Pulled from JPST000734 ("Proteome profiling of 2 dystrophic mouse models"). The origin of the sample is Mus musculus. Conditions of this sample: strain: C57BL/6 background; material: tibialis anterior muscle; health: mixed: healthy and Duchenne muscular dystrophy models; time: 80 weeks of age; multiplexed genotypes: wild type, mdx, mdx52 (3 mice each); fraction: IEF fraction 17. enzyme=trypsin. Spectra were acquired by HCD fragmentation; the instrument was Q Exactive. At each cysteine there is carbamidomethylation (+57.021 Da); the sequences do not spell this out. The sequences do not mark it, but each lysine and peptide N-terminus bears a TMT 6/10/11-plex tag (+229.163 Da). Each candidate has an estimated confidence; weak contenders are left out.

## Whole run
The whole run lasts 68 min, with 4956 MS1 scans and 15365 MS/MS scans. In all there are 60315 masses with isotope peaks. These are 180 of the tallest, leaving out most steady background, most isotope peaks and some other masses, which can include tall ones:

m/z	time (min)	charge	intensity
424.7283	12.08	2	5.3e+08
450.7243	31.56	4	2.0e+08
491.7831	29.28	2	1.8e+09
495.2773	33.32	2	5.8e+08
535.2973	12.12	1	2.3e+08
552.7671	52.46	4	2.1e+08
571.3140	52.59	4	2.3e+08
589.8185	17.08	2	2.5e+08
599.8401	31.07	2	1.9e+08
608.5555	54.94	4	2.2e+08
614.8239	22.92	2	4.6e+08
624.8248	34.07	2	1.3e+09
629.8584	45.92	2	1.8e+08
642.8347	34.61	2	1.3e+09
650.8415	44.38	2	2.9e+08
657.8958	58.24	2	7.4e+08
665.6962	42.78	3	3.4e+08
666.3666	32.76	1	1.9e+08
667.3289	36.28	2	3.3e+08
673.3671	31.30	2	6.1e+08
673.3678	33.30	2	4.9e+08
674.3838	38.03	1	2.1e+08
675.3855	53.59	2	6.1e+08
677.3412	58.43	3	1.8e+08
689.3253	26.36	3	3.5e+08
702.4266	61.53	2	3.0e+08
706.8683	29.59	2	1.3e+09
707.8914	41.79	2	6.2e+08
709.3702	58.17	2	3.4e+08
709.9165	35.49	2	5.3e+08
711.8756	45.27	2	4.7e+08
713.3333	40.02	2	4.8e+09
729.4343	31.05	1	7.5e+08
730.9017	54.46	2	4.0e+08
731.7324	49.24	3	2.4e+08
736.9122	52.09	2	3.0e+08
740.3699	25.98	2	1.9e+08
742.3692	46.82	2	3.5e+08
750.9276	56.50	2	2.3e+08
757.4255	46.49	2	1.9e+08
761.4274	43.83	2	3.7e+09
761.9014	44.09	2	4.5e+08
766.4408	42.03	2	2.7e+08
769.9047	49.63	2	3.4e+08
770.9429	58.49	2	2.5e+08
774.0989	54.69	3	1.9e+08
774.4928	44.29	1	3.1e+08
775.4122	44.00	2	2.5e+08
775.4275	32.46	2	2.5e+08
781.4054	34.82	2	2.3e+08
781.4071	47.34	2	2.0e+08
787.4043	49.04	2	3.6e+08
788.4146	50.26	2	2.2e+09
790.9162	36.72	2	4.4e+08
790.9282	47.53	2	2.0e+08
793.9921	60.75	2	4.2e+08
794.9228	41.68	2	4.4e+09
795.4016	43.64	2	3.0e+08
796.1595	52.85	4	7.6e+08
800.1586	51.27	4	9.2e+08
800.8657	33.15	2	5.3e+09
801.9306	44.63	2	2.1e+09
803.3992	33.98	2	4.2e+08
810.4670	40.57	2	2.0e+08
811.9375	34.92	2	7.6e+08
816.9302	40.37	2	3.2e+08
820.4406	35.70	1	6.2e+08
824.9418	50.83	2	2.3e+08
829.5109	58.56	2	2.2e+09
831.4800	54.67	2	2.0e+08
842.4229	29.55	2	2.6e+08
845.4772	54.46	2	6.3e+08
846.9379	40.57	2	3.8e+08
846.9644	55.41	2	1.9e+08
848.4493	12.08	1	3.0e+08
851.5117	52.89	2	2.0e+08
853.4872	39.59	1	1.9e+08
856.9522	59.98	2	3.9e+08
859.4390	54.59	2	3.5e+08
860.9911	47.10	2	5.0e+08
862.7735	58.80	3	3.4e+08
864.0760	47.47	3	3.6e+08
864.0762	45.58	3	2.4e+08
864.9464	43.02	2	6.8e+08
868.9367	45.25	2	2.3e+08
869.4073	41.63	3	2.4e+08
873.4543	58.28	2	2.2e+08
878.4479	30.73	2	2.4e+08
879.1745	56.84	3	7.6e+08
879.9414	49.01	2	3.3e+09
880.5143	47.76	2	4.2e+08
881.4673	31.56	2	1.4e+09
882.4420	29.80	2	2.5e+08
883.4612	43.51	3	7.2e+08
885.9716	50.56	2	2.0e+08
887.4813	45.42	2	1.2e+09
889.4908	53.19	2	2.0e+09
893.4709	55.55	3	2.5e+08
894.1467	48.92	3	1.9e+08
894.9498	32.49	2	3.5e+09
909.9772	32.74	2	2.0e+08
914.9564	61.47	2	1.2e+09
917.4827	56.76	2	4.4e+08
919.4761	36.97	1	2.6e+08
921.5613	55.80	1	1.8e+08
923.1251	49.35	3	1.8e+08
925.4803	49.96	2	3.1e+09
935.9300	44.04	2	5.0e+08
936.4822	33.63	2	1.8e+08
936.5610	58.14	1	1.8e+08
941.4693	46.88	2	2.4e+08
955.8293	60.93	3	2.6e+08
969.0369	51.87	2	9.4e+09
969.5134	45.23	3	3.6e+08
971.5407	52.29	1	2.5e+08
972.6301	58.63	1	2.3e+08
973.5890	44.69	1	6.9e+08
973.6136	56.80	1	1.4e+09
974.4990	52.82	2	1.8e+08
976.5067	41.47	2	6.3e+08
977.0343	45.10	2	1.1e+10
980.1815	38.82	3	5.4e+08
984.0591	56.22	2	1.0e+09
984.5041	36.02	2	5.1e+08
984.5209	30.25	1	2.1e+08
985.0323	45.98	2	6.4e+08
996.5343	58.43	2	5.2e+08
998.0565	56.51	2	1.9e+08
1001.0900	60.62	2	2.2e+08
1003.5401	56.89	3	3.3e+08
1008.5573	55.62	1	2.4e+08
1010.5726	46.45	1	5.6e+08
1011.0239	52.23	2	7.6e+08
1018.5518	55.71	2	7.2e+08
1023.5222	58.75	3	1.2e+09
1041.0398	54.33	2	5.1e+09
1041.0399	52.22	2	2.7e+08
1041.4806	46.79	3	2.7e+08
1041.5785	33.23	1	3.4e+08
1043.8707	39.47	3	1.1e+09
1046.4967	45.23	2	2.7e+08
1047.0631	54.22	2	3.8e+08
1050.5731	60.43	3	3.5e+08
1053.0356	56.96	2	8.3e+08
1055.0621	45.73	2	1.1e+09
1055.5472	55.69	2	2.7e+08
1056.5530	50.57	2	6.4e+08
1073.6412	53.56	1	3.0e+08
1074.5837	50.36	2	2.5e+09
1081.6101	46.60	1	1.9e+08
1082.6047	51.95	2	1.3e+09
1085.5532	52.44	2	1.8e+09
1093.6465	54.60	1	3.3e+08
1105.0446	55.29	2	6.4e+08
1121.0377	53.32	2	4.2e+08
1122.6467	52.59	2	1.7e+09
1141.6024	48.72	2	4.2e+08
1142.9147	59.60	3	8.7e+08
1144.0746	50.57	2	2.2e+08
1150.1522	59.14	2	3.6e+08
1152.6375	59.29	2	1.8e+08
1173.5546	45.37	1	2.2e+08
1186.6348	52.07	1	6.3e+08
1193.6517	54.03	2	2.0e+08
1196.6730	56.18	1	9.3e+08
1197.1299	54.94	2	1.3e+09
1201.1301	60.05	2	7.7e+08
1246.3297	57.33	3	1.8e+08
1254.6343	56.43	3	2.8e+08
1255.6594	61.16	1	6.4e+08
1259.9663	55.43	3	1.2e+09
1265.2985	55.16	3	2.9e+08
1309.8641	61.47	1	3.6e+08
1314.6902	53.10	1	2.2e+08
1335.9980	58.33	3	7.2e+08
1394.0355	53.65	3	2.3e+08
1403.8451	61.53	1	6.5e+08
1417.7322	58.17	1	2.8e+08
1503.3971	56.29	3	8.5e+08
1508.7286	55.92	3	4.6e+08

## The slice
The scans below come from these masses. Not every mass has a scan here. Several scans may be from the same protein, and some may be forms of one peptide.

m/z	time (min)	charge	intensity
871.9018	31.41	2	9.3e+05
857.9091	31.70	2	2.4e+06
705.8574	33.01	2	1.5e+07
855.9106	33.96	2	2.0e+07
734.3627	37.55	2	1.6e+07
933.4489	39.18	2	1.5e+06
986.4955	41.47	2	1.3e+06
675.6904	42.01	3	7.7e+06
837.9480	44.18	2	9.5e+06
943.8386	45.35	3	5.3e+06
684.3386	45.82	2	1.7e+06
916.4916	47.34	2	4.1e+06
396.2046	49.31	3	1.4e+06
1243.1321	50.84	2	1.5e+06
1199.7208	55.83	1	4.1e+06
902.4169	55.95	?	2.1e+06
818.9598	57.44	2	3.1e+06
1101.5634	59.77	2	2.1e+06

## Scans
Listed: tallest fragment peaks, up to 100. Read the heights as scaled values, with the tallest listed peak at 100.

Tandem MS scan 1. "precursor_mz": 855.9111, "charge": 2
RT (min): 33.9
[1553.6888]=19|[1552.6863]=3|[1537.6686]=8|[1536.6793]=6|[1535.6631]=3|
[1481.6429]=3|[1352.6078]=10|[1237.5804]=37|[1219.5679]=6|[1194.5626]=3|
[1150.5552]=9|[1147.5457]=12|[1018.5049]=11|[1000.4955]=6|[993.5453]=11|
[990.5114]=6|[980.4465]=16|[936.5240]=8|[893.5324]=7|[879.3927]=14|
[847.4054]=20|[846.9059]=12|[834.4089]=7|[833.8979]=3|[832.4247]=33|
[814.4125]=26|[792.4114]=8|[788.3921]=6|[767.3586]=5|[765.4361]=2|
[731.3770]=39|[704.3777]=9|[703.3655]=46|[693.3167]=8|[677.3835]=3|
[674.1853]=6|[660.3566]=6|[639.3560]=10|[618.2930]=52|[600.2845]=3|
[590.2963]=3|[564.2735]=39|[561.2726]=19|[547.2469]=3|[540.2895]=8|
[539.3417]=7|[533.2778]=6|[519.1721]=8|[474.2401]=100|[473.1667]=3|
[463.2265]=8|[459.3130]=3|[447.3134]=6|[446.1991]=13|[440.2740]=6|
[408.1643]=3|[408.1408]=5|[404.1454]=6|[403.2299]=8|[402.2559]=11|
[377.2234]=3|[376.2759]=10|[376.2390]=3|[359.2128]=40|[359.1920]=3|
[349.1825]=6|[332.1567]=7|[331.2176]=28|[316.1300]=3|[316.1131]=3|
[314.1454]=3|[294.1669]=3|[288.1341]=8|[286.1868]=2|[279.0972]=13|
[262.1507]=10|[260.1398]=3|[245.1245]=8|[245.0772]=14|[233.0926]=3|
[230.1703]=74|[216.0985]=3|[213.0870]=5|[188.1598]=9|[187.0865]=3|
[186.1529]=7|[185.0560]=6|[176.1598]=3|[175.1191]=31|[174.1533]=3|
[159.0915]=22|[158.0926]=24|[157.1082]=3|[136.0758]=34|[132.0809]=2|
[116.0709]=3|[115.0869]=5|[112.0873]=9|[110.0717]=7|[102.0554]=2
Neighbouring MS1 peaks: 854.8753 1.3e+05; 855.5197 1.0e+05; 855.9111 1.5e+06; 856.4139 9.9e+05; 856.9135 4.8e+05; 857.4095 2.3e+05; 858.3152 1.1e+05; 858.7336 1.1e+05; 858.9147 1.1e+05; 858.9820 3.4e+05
Fragment annotation:
ion	m/z
E immonium	102.0554
R-NH3 immonium	112.0873
y1-H2O+	157.1082
y1-NH3+	158.0926
W immonium	159.0915
y1+	175.1191
int. TN	216.0985
whole tag	230.1703
y2-NH3+	245.1245
int. TW-CO	260.1398
y2+	262.1507
int. TW	288.1341
int. WE	316.1300
a1+	331.2176
y3-NH3+	332.1567
y3+	349.1825
int. SGIT	359.1920
b1+	359.2128
y4-NH3+	446.1991
y4+	463.2265
b2+	474.2401
a3+	533.2778
y5-NH3+	547.2469
b3+	561.2726
y5+	564.2735
a4+	590.2963
b4-H2O+	600.2845
b4+	618.2930
y6+	693.3167
b5+	731.3770
b6-H2O+	814.4125
b6+	832.4247
precursor-H2O++	846.9059
precursor-H2O++ isotope	847.4054
y7+	879.3927
y8+	980.4465
a7+	990.5114
b7-H2O+	1000.4955
b7+	1018.5049
b8+	1147.5457
y10+	1150.5552
y11-H2O+	1219.5679
y11+	1237.5804
y12+	1352.6078
Interpretation: EDSGITWETNSSR, probability 99%

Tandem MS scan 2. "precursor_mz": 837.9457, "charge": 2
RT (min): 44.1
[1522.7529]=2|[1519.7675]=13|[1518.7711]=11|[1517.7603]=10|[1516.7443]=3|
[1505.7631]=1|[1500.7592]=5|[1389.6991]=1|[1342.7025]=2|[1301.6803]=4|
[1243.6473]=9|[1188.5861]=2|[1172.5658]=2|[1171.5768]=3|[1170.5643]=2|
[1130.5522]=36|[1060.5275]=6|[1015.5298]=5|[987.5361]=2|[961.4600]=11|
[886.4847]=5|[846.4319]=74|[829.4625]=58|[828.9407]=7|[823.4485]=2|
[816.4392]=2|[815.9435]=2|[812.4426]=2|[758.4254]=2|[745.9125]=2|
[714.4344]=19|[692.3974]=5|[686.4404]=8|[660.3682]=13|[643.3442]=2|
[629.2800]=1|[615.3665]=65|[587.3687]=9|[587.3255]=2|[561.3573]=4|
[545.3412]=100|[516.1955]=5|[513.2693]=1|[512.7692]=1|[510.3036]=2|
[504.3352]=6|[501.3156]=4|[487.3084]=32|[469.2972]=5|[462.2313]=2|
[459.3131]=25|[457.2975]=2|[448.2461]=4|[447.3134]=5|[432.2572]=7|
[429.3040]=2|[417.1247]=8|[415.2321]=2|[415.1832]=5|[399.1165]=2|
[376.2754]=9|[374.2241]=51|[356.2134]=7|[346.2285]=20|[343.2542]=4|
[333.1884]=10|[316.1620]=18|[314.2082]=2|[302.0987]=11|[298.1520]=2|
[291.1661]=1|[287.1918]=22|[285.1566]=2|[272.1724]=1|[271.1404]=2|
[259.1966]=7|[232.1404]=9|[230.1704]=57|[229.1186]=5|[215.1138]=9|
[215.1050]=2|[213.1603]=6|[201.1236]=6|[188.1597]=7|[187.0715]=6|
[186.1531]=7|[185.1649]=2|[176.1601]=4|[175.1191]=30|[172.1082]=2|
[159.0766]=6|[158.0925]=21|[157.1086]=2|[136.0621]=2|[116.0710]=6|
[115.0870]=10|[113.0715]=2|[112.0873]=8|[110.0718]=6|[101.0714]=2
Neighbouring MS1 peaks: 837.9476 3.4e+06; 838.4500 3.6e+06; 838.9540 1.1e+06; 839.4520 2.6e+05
Fragment annotation:
ion	m/z
Q immonium	101.0714
R-NH3 immonium	112.0873
y1-H2O+	157.1086
y1-NH3+	158.0925
int. TG	159.0766
y1+	175.1191
int. LV-CO	185.1649
int. GE	187.0715
int. SI	201.1236
int. LV	213.1603
int. VD	215.1050
y2-NH3+	215.1138
int. DL	229.1186
whole tag	230.1704
y2+	232.1404
a1+	259.1966
b1+	287.1918
int. DGE	302.0987
int. LVT	314.2082
y3-NH3+	316.1620
y3+	333.1884
a2+	346.2285
b2-H2O+	356.2134
b2+	374.2241
int. GEDL	415.1832
y4-NH3+	415.2321
int. DGED	417.1247
y4+	432.2572
a3+	459.3131
b3-H2O+	469.2972
b3+	487.3084
y5+	545.3412
a4+	587.3687
b4+	615.3665
y6-NH3+	643.3442
y6+	660.3682
a5+	686.4404
b5+	714.4344
b6-NH3+	812.4426
precursor-H2O++	828.9407
b6+	829.4625
y8+	846.4319
b7+	886.4847
y9+	961.4600
a8+	987.5361
b8+	1015.5298
y10+	1060.5275
b9+	1130.5522
y11+	1188.5861
b10+	1243.6473
y12+	1301.6803
b11+	1342.7025
Interpretation: GSIQVDGEDLVTGR, probability 99%

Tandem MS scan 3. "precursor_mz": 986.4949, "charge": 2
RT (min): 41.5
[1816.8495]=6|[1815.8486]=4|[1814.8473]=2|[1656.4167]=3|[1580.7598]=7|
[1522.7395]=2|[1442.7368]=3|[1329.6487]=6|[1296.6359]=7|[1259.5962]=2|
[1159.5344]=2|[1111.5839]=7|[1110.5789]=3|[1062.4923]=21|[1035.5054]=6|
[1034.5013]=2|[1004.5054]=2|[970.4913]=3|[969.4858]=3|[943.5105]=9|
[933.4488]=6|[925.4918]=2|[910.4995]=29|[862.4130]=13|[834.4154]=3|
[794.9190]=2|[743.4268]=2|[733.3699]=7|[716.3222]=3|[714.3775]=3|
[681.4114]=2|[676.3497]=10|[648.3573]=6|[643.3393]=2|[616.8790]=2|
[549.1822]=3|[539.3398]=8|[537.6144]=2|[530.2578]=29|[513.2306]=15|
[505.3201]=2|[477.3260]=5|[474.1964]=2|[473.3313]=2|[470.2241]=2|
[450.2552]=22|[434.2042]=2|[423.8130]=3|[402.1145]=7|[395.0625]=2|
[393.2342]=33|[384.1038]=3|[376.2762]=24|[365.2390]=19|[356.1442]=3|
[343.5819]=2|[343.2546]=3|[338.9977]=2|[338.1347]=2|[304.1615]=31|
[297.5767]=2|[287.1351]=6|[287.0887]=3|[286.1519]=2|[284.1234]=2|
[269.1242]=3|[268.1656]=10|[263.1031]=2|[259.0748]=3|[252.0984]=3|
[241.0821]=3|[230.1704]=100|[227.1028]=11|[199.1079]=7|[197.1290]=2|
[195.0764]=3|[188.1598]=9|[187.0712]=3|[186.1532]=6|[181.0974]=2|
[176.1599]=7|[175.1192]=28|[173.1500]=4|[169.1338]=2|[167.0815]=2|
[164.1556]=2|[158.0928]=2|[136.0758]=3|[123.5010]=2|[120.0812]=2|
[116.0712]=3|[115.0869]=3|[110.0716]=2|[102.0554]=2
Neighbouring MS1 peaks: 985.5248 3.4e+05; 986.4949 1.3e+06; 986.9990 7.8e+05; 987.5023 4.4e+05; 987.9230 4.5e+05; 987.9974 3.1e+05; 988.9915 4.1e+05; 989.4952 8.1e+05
Fragment annotation:
ion	m/z
E immonium	102.0554
Y immonium	136.0758
y1-NH3+	158.0928
int. PV-CO	169.1338
y1+	175.1192
int. EG	187.0712
int. PV	197.1290
int. PE-CO	199.1079
int. PE	227.1028
whole tag	230.1704
int. PVA	268.1656
int. GPE	284.1234
y2-H2O+	286.1519
y2-NH3+	287.1351
y2+	304.1615
int. PEE-H2O	338.1347
int. PEE	356.1442
a1+	365.2390
b1+	393.2342
b2+	450.2552
y4-NH3+	513.2306
y4+	530.2578
y5+	643.3393
a4+	648.3573
b4+	676.3497
y6+	714.3775
b5+	733.3699
a6+	834.4154
b6+	862.4130
y8+	910.4995
b7+	933.4488
a8+	1034.5013
b8+	1062.4923
y10+	1110.5789
b9+	1159.5344
y12+	1296.6359
b11+	1329.6487
b12+	1442.7368
y14+	1522.7395
Interpretation: YGPEGEAEPVAIPEER, probability 99%

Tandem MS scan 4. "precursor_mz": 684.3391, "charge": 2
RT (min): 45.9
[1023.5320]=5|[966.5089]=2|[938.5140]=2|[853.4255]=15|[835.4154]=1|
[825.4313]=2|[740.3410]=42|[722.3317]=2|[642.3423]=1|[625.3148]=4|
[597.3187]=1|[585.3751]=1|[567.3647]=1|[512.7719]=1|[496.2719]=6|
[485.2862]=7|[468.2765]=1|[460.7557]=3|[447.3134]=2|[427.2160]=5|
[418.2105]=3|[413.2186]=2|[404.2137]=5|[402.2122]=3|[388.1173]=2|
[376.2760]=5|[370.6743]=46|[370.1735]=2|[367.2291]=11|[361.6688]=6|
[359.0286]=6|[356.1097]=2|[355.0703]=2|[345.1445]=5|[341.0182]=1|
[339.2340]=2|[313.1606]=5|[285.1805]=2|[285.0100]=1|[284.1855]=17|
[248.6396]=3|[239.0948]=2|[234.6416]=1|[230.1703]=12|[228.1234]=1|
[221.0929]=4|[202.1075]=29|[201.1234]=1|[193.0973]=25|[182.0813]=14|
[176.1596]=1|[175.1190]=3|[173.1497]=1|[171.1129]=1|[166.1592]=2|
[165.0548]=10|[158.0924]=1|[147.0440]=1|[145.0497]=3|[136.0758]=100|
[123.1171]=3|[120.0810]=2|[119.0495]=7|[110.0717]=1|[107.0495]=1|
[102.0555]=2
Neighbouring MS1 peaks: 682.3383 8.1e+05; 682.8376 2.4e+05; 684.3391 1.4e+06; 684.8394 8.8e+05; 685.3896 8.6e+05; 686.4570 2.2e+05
Fragment annotation:
ion	m/z
E immonium	102.0555
H immonium	110.0717
Y immonium	136.0758
int. LG	171.1129
y1+	182.0813
int. GY-CO	193.0973
int. GY	221.0929
whole tag	230.1703
a1+	339.2340
y2+	345.1445
b4-H2O++	361.6688
b1+	367.2291
b4++	370.6743
b5-H2O++	418.2105
b5++	427.2160
a2+	468.2765
b2+	496.2719
a3+	597.3187
b3+	625.3148
b4-H2O+	722.3317
b4+	740.3410
a5+	825.4313
b5-H2O+	835.4154
b5+	853.4255
a6+	938.5140
b6+	966.5089
b7+	1023.5320
Interpretation: HEEDLLGYY, probability 99%

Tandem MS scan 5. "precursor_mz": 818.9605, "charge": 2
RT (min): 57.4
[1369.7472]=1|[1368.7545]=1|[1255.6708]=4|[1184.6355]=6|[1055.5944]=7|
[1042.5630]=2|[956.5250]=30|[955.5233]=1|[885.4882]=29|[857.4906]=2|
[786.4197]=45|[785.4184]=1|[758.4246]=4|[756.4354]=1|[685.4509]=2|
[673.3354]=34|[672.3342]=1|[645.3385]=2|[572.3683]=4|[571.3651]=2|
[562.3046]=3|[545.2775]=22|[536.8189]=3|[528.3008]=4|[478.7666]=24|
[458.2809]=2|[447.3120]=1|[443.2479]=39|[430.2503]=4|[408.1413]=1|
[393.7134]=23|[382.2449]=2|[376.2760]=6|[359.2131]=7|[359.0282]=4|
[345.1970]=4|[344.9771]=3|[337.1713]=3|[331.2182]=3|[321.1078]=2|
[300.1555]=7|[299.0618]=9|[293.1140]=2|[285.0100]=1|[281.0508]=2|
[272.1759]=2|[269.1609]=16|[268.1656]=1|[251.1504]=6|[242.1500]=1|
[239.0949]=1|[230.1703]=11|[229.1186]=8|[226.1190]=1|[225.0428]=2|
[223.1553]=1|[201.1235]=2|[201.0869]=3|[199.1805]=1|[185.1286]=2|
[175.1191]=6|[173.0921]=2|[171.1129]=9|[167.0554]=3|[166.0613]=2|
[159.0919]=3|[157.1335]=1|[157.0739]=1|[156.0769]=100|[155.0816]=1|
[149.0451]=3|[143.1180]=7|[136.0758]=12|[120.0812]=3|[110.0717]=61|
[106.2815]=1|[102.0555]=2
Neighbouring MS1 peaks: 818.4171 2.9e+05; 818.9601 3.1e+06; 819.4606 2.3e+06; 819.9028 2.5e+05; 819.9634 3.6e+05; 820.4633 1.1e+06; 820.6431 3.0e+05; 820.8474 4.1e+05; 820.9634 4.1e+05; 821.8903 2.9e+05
Fragment annotation:
ion	m/z
E immonium	102.0555
H immonium	110.0717
int. VA-CO	143.1180
y1+	156.0769
int. AL-CO	157.1335
int. VA	171.1129
int. EA-CO	173.0921
int. AL	185.1286
int. EA	201.0869
int. VE-CO	201.1235
int. VE	229.1186
whole tag	230.1703
int. QL	242.1500
y2-H2O+	251.1504
y2+	269.1609
int. AVE	300.1555
a1+	331.2182
b1+	359.2131
y3+	382.2449
b2+	430.2503
b3+	545.2775
a4+	645.3385
b4+	673.3354
a5+	758.4246
b5+	786.4197
a6+	857.4906
b6+	885.4882
b7+	956.5250
b8+	1055.5944
b9+	1184.6355
b10+	1255.6708
b11+	1368.7545
b11+ isotope	1369.7472
Interpretation: EADQLVAVEALIH, probability 99%

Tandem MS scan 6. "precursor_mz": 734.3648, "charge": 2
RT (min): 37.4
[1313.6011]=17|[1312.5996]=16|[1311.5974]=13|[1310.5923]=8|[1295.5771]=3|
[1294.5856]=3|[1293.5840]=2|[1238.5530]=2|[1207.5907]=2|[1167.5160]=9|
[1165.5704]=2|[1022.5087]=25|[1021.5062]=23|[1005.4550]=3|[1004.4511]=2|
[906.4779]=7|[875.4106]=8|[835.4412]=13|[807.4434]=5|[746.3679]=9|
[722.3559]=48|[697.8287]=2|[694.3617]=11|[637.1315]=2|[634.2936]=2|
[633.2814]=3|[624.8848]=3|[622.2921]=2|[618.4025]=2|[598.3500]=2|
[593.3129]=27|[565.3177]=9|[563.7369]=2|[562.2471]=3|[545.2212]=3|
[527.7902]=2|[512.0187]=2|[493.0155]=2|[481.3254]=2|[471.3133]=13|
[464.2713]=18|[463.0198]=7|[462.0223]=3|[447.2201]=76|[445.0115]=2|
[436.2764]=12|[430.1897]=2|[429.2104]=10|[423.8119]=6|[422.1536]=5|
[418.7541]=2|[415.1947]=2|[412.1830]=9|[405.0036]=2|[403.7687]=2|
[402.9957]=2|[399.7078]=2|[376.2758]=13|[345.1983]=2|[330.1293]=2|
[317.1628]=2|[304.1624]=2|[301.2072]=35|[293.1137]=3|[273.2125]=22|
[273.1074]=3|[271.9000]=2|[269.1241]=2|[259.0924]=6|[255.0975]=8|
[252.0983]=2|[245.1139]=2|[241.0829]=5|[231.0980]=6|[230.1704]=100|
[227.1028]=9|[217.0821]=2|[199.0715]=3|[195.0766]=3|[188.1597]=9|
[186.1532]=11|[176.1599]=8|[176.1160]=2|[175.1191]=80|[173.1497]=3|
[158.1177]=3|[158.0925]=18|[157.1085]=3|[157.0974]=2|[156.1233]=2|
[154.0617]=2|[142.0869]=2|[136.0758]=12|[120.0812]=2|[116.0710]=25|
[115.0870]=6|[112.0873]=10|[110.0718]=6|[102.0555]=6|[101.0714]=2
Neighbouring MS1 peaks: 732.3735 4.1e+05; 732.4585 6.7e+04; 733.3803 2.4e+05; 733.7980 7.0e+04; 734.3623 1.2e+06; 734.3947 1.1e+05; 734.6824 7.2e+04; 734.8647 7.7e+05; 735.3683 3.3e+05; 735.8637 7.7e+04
Fragment annotation:
ion	m/z
E immonium	102.0555
R-NH3 immonium	112.0873
Y immonium	136.0758
y1-H2O+	157.1085
y1-NH3+	158.0925
y1+	175.1191
whole tag	230.1704
int. EE-CO	231.0980
int. EE-H2O	241.0829
int. E(+14.02)E-CO	245.1139
int. E(+14.02)E-H2O	255.0975
int. EE	259.0924
int. E(+14.02)E	273.1074
a1+	273.2125
int. YE	293.1137
b1+	301.2072
y2+	304.1624
int. ADE(+14.02)	330.1293
int. YEE	422.1536
y3-H2O+	429.2104
y3-NH3+	430.1897
a2+	436.2764
y3+	447.2201
b2+	464.2713
y4-NH3+	545.2212
y4+	562.2471
a3+	565.3177
b3+	593.3129
y5+	633.2814
a4+	694.3617
b4+	722.3559
y6+	746.3679
a5+	807.4434
b5+	835.4412
y7+	875.4106
b6+	906.4779
y8+	1004.4511
b7+	1021.5062
b7+ isotope	1022.5087
y9+	1167.5160
Interpretation: AYEEIADE(+14.02)ER, probability 85% or AYEEIADEE(+14.02)R, probability 5%
The site of the modification is ambiguous.

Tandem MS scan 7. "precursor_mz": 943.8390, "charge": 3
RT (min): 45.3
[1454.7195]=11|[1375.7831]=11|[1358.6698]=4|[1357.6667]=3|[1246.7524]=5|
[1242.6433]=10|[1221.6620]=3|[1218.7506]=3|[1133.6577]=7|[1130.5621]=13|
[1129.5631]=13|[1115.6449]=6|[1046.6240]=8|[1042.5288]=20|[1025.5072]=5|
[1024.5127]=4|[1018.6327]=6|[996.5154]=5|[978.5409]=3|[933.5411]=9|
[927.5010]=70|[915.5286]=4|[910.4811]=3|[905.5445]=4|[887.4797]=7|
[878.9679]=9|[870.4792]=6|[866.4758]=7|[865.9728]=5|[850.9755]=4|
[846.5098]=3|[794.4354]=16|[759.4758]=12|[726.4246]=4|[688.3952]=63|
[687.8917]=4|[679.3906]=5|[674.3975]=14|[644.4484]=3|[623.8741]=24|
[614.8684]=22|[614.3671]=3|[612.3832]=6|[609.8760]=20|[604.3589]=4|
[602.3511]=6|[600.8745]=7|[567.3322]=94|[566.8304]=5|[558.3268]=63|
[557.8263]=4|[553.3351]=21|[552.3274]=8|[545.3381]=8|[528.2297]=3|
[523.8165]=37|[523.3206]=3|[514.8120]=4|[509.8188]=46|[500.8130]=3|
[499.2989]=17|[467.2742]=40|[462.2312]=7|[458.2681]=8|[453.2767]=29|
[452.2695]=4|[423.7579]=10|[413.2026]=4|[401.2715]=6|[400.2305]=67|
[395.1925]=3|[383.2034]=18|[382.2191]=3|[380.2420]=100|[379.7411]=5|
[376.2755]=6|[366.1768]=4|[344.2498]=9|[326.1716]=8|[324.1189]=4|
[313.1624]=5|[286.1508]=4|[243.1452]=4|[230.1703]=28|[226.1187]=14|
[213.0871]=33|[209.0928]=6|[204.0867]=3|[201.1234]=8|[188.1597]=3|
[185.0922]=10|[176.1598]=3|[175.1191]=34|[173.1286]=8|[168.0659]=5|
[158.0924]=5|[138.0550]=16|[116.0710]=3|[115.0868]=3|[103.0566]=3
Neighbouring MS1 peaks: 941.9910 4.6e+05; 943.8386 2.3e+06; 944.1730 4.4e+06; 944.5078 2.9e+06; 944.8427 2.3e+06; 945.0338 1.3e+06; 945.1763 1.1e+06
Fragment annotation:
ion	m/z
y1-NH3+	158.0924
int. SI-CO	173.1286
y1+	175.1191
int. PD-CO	185.0922
int. SI	201.1234
int. PD	213.0871
int. PQ	226.1187
whole tag	230.1703
y2-NH3+	286.1508
int. PDL	326.1716
b3++	380.2420
y3-H2O+	382.2191
y3-NH3+	383.2034
y3+	400.2305
int. PDLS	413.2026
b4++	423.7579
b5-H2O++	458.2681
b5++	467.2742
y4+	499.2989
b6-H2O++	514.8120
b6++	523.8165
int. PDLSN(+0.98)	528.2297
b7-H2O++	558.3268
b7++	567.3322
y5+	612.3832
b8-H2O++	614.8684
b8++	623.8741
b2+	644.4484
b9-H2O++	679.3906
b9++	688.3952
y6+	726.4246
b3+	759.4758
b11++	794.4354
b4+	846.5098
b12++	850.9755
y8+	870.4792
a5+	905.5445
y9-NH3+	910.4811
b5-H2O+	915.5286
y9+	927.5010
b5+	933.5411
a6+	1018.6327
y10-H2O+	1024.5127
y10-NH3+	1025.5072
y10+	1042.5288
b6+	1046.6240
b7-H2O+	1115.6449
y11+	1129.5631
y11+ isotope	1130.5621
b7+	1133.6577
a8+	1218.7506
y12+	1242.6433
b8+	1246.7524
y13+	1357.6667
y13+ isotope	1358.6698
b9+	1375.7831
y14+	1454.7195
Interpretation: GKDSSISLEPDLSN(+0.98)GGSNIVPQR, probability 99%

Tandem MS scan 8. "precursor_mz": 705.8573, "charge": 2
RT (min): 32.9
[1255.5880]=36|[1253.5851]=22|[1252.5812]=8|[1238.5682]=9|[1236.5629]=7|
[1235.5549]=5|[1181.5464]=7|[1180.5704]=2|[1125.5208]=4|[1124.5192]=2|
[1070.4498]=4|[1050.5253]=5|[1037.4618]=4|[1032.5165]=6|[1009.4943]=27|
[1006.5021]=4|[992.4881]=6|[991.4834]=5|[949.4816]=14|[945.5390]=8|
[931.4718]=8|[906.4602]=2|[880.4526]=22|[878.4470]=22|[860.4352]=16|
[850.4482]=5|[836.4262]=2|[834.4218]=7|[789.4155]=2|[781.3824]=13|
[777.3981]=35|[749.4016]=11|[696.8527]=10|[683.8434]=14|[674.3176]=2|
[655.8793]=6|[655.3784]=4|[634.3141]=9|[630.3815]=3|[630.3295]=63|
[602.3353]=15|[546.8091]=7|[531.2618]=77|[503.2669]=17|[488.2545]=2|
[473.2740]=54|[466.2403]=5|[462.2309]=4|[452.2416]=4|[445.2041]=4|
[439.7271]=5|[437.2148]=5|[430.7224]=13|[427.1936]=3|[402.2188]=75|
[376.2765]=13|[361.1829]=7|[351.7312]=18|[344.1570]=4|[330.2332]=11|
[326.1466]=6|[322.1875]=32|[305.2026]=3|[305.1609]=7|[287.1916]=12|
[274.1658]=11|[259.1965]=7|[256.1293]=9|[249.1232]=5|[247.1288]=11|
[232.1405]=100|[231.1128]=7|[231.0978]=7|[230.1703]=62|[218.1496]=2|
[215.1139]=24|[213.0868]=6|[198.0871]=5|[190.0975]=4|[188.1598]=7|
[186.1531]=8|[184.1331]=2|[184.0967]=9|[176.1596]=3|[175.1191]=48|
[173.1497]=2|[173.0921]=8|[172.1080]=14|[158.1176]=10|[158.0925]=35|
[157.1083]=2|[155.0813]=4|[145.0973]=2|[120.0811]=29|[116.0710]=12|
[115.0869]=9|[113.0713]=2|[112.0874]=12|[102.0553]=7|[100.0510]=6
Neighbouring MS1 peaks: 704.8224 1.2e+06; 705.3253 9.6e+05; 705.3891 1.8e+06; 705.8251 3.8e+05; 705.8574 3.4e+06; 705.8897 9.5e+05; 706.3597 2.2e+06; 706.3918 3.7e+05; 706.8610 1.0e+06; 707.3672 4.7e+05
Fragment annotation:
ion	m/z
E immonium	102.0553
R-NH3 immonium	112.0874
F immonium	120.0811
int. TA-CO	145.0973
int. TA-H2O	155.0813
y1-H2O+	157.1083
y1-NH3+	158.0925
int. TA	173.0921
y1+	175.1191
int. TE-H2O	213.0868
y2-NH3+	215.1139
whole tag	230.1703
int. TE	231.0978
int. FT-H2O	231.1128
y2+	232.1405
int. FT	249.1232
a1+	259.1965
b1+	287.1916
y3-NH3+	344.1570
y3+	361.1829
b2+	402.2188
y4-NH3+	445.2041
y4+	462.2309
a3+	503.2669
b3+	531.2618
a4+	602.3353
b4+	630.3295
y6+	634.3141
precursor-H2O++	696.8527
a5+	749.4016
b5+	777.3981
y7+	781.3824
a6+	850.4482
b6-H2O+	860.4352
b6+	878.4470
y8+	880.4526
b7-H2O+	931.4718
b7+	949.4816
y9-H2O+	991.4834
y9+	1009.4943
b8-H2O+	1032.5165
b8+	1050.5253
y10+	1124.5192
Interpretation: GDEVFTATEGR, probability 99%

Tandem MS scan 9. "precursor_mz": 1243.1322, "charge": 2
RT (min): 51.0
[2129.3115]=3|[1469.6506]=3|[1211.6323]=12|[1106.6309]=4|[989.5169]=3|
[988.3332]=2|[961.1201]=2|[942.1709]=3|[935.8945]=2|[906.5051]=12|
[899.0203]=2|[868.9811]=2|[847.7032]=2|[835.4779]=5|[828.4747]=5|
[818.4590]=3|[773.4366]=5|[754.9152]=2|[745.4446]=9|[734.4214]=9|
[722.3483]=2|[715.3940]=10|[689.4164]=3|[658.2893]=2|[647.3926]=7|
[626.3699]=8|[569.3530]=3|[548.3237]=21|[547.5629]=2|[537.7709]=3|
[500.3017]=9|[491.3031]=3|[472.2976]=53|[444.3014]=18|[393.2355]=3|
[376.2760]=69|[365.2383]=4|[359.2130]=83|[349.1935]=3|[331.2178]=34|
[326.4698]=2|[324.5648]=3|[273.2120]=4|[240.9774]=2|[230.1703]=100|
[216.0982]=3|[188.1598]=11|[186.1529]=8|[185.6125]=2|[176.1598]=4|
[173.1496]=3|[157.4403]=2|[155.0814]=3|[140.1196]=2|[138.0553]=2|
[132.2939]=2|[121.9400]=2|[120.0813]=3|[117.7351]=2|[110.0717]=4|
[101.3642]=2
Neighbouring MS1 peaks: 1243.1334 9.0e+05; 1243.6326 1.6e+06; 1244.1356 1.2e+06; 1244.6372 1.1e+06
Fragment annotation:
ion	m/z
F immonium	120.0813
int. PG	155.0814
whole tag	230.1703
a1+	331.2178
b1+	359.2130
y1+	376.2760
a2+	444.3014
b2+	472.2976
y2+	491.3031
y3+	548.3237
b3+	569.3530
b4+	626.3699
y4+	647.3926
y5+	734.4214
a5+	745.4446
b5+	773.4366
y6-NH3+	818.4590
y6+	835.4779
y7+	906.5051
b7+	989.5169
y9+	1106.6309
Interpretation: ELPGFSEGM(+15.99)GESLATSVGDK, probability 99%

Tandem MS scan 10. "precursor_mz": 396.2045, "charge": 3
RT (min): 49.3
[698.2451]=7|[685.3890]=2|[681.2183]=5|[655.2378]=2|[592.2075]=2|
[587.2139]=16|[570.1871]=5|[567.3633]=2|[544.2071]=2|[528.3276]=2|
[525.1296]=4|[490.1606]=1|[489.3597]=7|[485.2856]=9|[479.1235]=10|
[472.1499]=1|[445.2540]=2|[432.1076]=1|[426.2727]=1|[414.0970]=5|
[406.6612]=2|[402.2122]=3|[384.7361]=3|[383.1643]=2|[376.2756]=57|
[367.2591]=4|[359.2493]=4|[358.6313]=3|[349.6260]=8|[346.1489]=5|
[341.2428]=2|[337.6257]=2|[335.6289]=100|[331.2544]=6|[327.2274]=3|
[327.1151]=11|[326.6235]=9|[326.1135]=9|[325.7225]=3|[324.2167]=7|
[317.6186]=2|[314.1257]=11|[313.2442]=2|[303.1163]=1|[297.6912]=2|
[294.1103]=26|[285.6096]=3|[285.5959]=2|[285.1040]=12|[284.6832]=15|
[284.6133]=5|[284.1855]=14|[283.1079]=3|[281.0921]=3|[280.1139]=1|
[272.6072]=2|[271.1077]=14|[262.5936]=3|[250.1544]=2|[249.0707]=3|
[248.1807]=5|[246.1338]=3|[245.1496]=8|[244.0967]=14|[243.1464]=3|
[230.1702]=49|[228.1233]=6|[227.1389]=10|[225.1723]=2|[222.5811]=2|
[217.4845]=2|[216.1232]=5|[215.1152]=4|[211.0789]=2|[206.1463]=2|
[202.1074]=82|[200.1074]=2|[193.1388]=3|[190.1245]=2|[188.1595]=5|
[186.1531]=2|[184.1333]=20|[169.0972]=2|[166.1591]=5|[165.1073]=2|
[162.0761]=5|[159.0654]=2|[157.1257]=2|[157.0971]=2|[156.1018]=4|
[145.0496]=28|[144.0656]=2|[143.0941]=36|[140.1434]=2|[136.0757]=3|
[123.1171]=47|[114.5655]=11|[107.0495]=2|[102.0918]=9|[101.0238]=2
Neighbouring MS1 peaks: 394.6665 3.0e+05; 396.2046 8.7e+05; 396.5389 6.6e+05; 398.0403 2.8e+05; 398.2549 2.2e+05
Fragment annotation: -
Interpretation: no reliable match

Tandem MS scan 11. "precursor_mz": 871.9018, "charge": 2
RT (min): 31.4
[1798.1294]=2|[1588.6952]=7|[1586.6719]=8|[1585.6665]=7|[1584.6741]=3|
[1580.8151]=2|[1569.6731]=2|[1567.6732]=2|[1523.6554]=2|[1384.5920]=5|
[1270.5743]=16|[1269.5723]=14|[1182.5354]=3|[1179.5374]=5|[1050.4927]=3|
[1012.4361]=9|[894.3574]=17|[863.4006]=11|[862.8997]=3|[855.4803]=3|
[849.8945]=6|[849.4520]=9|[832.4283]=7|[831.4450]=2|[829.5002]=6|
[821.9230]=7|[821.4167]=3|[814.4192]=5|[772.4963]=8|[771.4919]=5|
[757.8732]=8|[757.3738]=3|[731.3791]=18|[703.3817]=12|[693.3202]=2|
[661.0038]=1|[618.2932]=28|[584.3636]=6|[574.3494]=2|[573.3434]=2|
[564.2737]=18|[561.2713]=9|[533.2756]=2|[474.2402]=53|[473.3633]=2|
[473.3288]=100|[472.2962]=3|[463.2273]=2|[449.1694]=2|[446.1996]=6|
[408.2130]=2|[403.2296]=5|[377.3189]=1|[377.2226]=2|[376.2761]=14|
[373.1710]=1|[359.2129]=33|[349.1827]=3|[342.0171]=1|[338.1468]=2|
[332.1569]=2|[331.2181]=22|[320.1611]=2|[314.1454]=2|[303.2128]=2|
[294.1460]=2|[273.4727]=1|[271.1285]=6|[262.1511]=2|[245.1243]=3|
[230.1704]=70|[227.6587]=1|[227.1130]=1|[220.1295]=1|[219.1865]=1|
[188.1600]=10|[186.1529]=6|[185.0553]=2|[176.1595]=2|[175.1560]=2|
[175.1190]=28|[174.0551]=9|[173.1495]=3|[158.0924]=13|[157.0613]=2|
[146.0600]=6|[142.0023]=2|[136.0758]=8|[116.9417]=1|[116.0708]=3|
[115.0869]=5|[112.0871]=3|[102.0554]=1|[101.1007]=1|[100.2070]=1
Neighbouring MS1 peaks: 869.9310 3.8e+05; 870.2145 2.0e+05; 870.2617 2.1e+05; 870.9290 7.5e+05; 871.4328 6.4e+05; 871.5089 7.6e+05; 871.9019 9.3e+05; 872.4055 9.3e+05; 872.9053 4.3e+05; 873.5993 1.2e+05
Compared with scan 1, this peptide measures about 31.98 Da heavier. Recurring here: scan 1's b5+, b6+, y1+, y2+, y3+, y4+, y5+ and y6+. Moved by the same mass: scan 1's b7+ to 1050.4927, b8+ to 1179.5374, y8+ to 1012.4361, y10+ to 1182.5354, y11+ to 1269.5723.
Fragment annotation:
ion	m/z
E immonium	102.0554
R-NH3 immonium	112.0871
y1-NH3+	158.0924
y1+	175.1190
whole tag	230.1704
y2-NH3+	245.1243
y2+	262.1511
a1+	331.2181
y3-NH3+	332.1569
y3+	349.1827
b1+	359.2129
int. DSGI	373.1710
y4-NH3+	446.1996
int. TW(+31.99)E	449.1694
y4+	463.2273
b2+	474.2402
a3+	533.2756
b3+	561.2713
y5+	564.2737
b4+	618.2932
y6+	693.3202
a5+	703.3817
b5+	731.3791
b6-H2O+	814.4192
b6+	832.4283
precursor-H2O++	862.8997
precursor-NH3++	863.4006
y7-NH3+	894.3574
y8+	1012.4361
b7+	1050.4927
b8+	1179.5374
y10+	1182.5354
y11+	1269.5723
y11+ isotope	1270.5743
y12+	1384.5920
Interpretation: EDSGITW(+31.99)ETNSSR, probability 90%

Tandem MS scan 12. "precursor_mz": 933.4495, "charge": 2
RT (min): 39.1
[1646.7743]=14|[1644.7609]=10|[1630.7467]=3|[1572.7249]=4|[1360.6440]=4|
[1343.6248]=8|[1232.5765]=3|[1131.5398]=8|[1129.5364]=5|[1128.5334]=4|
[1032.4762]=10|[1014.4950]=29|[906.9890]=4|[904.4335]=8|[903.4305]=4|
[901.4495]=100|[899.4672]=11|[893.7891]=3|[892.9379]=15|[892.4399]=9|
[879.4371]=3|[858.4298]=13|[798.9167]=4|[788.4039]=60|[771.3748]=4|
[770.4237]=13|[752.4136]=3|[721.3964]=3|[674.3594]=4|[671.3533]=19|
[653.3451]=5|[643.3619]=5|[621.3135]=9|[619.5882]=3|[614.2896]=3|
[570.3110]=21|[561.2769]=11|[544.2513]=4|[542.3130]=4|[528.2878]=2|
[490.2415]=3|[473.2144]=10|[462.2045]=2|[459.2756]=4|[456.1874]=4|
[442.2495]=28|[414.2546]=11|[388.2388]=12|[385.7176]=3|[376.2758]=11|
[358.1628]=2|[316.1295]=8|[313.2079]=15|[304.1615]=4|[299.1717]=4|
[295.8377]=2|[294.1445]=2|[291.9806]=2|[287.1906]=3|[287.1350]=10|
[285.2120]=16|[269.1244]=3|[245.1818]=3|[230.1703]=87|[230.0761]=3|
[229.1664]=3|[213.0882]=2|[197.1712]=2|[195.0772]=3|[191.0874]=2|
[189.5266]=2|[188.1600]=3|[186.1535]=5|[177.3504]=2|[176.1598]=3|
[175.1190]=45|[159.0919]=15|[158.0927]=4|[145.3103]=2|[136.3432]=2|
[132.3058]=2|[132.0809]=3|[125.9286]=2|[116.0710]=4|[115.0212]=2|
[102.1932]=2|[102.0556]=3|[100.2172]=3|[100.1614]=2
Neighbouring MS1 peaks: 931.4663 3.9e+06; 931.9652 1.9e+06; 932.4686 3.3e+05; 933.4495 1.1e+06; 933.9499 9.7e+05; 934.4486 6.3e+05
Fragment annotation:
ion	m/z
E immonium	102.0556
y1-NH3+	158.0927
W immonium	159.0919
y1+	175.1190
whole tag	230.1703
y2-NH3+	287.1350
int. NLA	299.1717
y2+	304.1615
b2-CH4SO+	442.2495
y3-NH3+	473.2144
y3+	490.2415
y4-NH3+	544.2513
y4+	561.2769
b3-CH4SO+	570.3110
b4-CH4SO+	671.3533
y5+	674.3594
b5-CH4SO+	770.4237
y6-NH3+	771.3748
y6+	788.4039
b6-CH4SO+	899.4672
precursor-CH4SO++	901.4495
y7+	903.4305
b7-CH4SO+	1014.4950
y8+	1032.4762
b8-CH4SO+	1128.5334
b8-CH4SO+ isotope	1129.5364
y9+	1131.5398
y10+	1232.5765
y11-NH3+	1343.6248
y11+	1360.6440
Interpretation: M(+15.99)EQTVEDNLAWER, probability 99%

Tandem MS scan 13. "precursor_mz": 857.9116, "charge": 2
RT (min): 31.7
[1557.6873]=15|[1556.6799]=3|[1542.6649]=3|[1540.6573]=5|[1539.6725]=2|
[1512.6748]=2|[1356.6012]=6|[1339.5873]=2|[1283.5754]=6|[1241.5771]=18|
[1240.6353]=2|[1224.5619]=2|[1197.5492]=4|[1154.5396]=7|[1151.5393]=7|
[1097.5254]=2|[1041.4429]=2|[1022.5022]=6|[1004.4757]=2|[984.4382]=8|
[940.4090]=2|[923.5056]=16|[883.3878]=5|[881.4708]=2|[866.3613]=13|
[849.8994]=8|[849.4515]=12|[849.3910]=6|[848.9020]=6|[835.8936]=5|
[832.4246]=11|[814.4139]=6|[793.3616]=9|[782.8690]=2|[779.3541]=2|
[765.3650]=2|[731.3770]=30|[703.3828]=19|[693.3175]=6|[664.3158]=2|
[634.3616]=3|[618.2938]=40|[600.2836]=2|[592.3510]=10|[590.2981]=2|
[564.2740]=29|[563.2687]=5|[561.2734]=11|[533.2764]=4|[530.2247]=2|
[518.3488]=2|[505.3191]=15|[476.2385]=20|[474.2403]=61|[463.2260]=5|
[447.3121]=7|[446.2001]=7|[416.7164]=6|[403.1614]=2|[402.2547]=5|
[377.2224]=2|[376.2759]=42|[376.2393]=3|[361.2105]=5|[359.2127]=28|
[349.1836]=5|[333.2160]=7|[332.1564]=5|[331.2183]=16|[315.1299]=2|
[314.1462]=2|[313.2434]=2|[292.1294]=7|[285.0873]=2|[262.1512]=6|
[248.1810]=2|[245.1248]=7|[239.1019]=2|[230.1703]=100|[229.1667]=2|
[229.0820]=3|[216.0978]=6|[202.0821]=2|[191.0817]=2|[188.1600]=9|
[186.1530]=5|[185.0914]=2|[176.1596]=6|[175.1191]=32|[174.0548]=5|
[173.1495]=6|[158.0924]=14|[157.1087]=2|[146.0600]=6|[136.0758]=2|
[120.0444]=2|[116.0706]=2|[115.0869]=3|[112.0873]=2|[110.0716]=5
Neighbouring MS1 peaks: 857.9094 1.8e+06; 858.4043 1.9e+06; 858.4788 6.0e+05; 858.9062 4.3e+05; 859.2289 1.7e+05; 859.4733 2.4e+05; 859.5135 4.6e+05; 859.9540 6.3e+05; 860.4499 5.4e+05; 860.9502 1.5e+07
Compared with scan 1, the neutral mass is about 4.00 Da heavier. The peaks in common include scan 1's b5+, b6+, y1+, y2+, y3+, y4+, y5+ and y6+. Moved by the same mass: that scan's b7+ to 1022.5022, b8+ to 1151.5393, y7+ to 883.3878, y8+ to 984.4382, y10+ to 1154.5396.
Fragment annotation:
ion	m/z
R-NH3 immonium	112.0873
y1-H2O+	157.1087
y1-NH3+	158.0924
y1+	175.1191
int. NS	202.0821
int. TN	216.0978
whole tag	230.1703
y2-NH3+	245.1248
y2+	262.1512
int. TW(+3.99)	292.1294
a1+	331.2183
y3-NH3+	332.1564
y3+	349.1836
b1+	359.2127
y4-NH3+	446.2001
y4+	463.2260
b2+	474.2403
a3+	533.2764
b3+	561.2734
y5+	564.2740
a4+	590.2981
b4-H2O+	600.2836
b4+	618.2938
y6+	693.3175
a5+	703.3828
b5+	731.3770
b6-H2O+	814.4139
b6+	832.4246
precursor-H2O++	848.9020
precursor-NH3++	849.3910
precursor-NH3++ isotope	849.8994
y7-NH3+	866.3613
y7+	883.3878
y8+	984.4382
b7+	1022.5022
y9+	1097.5254
b8+	1151.5393
y10+	1154.5396
y11+	1241.5771
y12-NH3+	1339.5873
y12+	1356.6012
Interpretation: EDSGITW(+3.99)ETNSSR, probability 90%

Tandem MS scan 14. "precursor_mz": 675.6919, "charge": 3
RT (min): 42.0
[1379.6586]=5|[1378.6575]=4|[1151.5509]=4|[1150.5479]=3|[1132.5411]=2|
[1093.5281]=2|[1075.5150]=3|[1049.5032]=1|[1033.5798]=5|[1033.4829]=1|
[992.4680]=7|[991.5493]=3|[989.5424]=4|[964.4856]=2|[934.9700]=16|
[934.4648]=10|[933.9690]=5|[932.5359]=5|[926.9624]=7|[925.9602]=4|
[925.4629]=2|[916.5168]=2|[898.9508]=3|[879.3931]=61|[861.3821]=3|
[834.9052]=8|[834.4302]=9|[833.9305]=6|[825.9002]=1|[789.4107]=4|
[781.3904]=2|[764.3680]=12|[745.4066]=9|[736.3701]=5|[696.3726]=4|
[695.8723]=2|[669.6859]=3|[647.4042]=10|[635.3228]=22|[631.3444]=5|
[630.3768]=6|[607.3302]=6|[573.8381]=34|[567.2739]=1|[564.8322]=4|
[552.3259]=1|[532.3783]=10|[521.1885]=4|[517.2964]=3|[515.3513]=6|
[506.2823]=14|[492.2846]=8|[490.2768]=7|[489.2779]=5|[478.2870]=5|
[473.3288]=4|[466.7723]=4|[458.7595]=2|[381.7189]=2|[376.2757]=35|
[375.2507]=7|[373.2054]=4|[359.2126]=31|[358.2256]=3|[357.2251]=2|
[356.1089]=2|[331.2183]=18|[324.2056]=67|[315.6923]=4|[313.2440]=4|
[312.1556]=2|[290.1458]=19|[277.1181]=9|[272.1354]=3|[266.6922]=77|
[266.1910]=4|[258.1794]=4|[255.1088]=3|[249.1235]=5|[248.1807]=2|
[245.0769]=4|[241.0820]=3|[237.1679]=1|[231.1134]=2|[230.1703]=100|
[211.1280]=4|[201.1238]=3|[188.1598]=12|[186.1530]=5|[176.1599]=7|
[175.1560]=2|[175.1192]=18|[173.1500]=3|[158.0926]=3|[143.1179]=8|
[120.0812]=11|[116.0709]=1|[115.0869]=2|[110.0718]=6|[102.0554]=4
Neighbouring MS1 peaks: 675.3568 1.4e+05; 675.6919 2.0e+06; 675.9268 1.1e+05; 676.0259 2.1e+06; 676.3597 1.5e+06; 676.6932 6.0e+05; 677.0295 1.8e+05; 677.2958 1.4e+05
Fragment annotation:
ion	m/z
E immonium	102.0554
F immonium	120.0812
whole tag	230.1703
int. ED	245.0769
int. FE-CO	249.1235
y2-NH3++	258.1794
y2++	266.6922
int. DR	272.1354
int. FE	277.1181
y3-NH3++	315.6923
y3++	324.2056
a1+	331.2183
b1+	359.2126
y4-NH3++	373.2054
y1+	376.2757
y4++	381.7189
y6++	466.7723
a2+	478.2870
b2+	506.2823
y2-NH3+	515.3513
y7++	517.2964
int. FEED	521.1885
y2+	532.3783
y8-H2O++	564.8322
y8++	573.8381
a3+	607.3302
y3-NH3+	630.3768
b3+	635.3228
y3+	647.4042
precursor-H2O+++	669.6859
y10++	695.8723
a4+	736.3701
y4-NH3+	745.4066
b4+	764.3680
y12++	833.9305
y12++ isotope	834.4302
b5-H2O+	861.3821
b5+	879.3931
y6+	932.5359
y7+	1033.5798
b7-H2O+	1075.5150
b7+	1093.5281
b8-H2O+	1132.5411
b8+	1150.5479
b8+ isotope	1151.5509
b10+	1378.6575
b10+ isotope	1379.6586
Interpretation: EFEEDLTGIDDRK, probability 99%

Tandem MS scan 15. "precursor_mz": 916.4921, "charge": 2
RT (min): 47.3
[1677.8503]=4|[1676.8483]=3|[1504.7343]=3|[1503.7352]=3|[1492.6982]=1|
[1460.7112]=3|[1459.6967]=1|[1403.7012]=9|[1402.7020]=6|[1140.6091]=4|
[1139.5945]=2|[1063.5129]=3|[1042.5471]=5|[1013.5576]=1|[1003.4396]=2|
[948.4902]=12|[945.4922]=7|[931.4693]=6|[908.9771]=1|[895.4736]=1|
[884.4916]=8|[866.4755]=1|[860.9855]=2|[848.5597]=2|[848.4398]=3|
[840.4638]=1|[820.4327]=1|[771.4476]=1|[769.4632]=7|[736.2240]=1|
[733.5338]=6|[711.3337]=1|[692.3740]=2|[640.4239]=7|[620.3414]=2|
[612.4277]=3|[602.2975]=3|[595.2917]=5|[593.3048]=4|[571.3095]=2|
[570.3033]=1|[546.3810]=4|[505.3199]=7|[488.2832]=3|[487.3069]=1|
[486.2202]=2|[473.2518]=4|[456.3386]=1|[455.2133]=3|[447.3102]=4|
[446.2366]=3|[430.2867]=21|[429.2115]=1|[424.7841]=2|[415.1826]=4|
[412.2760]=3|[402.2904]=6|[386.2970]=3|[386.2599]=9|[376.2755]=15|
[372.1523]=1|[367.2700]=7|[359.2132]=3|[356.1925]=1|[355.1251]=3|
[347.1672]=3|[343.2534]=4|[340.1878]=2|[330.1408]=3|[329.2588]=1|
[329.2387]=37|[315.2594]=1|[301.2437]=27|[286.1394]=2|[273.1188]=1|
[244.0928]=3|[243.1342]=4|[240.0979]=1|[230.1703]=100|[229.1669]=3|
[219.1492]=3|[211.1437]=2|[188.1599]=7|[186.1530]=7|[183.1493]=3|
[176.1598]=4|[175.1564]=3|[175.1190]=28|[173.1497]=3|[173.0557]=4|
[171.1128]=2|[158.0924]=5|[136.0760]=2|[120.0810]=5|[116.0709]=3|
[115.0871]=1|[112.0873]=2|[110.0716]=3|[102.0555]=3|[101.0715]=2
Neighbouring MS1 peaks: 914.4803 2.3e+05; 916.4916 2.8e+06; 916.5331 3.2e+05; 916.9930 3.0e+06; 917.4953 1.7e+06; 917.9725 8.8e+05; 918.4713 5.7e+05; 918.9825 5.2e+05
Fragment annotation:
ion	m/z
Q immonium	101.0715
E immonium	102.0555
R-NH3 immonium	112.0873
F immonium	120.0810
y1-NH3+	158.0924
y1+	175.1190
whole tag	230.1703
y2-NH3+	273.1188
a1+	301.2437
b1+	329.2387
y3-NH3+	330.1408
int. PLE	340.1878
y3+	347.1672
int. QQV	356.1925
int. DQQ	372.1523
a2+	402.2904
b2-H2O+	412.2760
y4-NH3+	429.2115
b2+	430.2867
y4+	446.2366
int. PLED	455.2133
int. LEDQ	486.2202
y5+	593.3048
a4+	612.4277
b4+	640.4239
y6+	692.3740
int. PLEDQQ	711.3337
b5+	769.4632
y7+	820.4327
b6-H2O+	866.4755
b6+	884.4916
y8-NH3+	931.4693
y8+	948.4902
y9+	1063.5129
b8+	1140.6091
y12+	1402.7020
y12+ isotope	1403.7012
y13+	1503.7352
y13+ isotope	1504.7343
Interpretation: VTPLEDQQVFVGDR, probability 99%

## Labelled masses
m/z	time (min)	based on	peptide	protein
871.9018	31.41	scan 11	EDSGITW(+31.99)ETNSSR	Cmya5
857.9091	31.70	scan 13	EDSGITW(+3.99)ETNSSR	Cmya5
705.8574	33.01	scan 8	GDEVFTATEGR	Mybpc2
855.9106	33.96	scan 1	EDSGITWETNSSR	Cmya5
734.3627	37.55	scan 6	AYEEIADE(+14.02)ER (site uncertain)	Myom2
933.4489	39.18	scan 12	M(+15.99)EQTVEDNLAWER	Myom2
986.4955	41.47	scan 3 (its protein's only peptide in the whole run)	YGPEGEAEPVAIPEER	Polg (rests on one peptide)
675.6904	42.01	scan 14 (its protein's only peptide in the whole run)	EFEEDLTGIDDRK	Rbp1 (rests on one peptide)
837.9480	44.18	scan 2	GSIQVDGEDLVTGR	Hspg2
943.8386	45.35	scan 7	GKDSSISLEPDLSN(+0.98)GGSNIVPQR	Cmya5
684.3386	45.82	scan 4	HEEDLLGYY	Myom2
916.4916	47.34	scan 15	VTPLEDQQVFVGDR	Mybpc2
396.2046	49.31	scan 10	unknown	-
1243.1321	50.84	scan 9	ELPGFSEGM(+15.99)GESLATSVGDK	Cmya5
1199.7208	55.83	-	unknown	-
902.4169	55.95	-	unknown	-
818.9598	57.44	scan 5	EADQLVAVEALIH	Unc45b
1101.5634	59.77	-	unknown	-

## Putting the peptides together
- Scans 1, 7, 9, 11 and 13: 3 peptides of Cardiomyopathy-associated protein 5 (Cmya5, Q70KF4). These scans cover residues 79-91, 262-284 and 2086-2105 of its 3739 residues.
- Scans 4, 6 and 12: 3 peptides of Myomesin 2 (Myom2, Q14BI5). These scans cover residues 131-143, 637-645 and 946-955 of its 1463 residues.
- Scans 8 and 15: 2 peptides of Myosin-binding protein C, fast-type (Mybpc2, Q5XKE0). These scans cover residues 344-357 and 576-586 of its 1136 residues.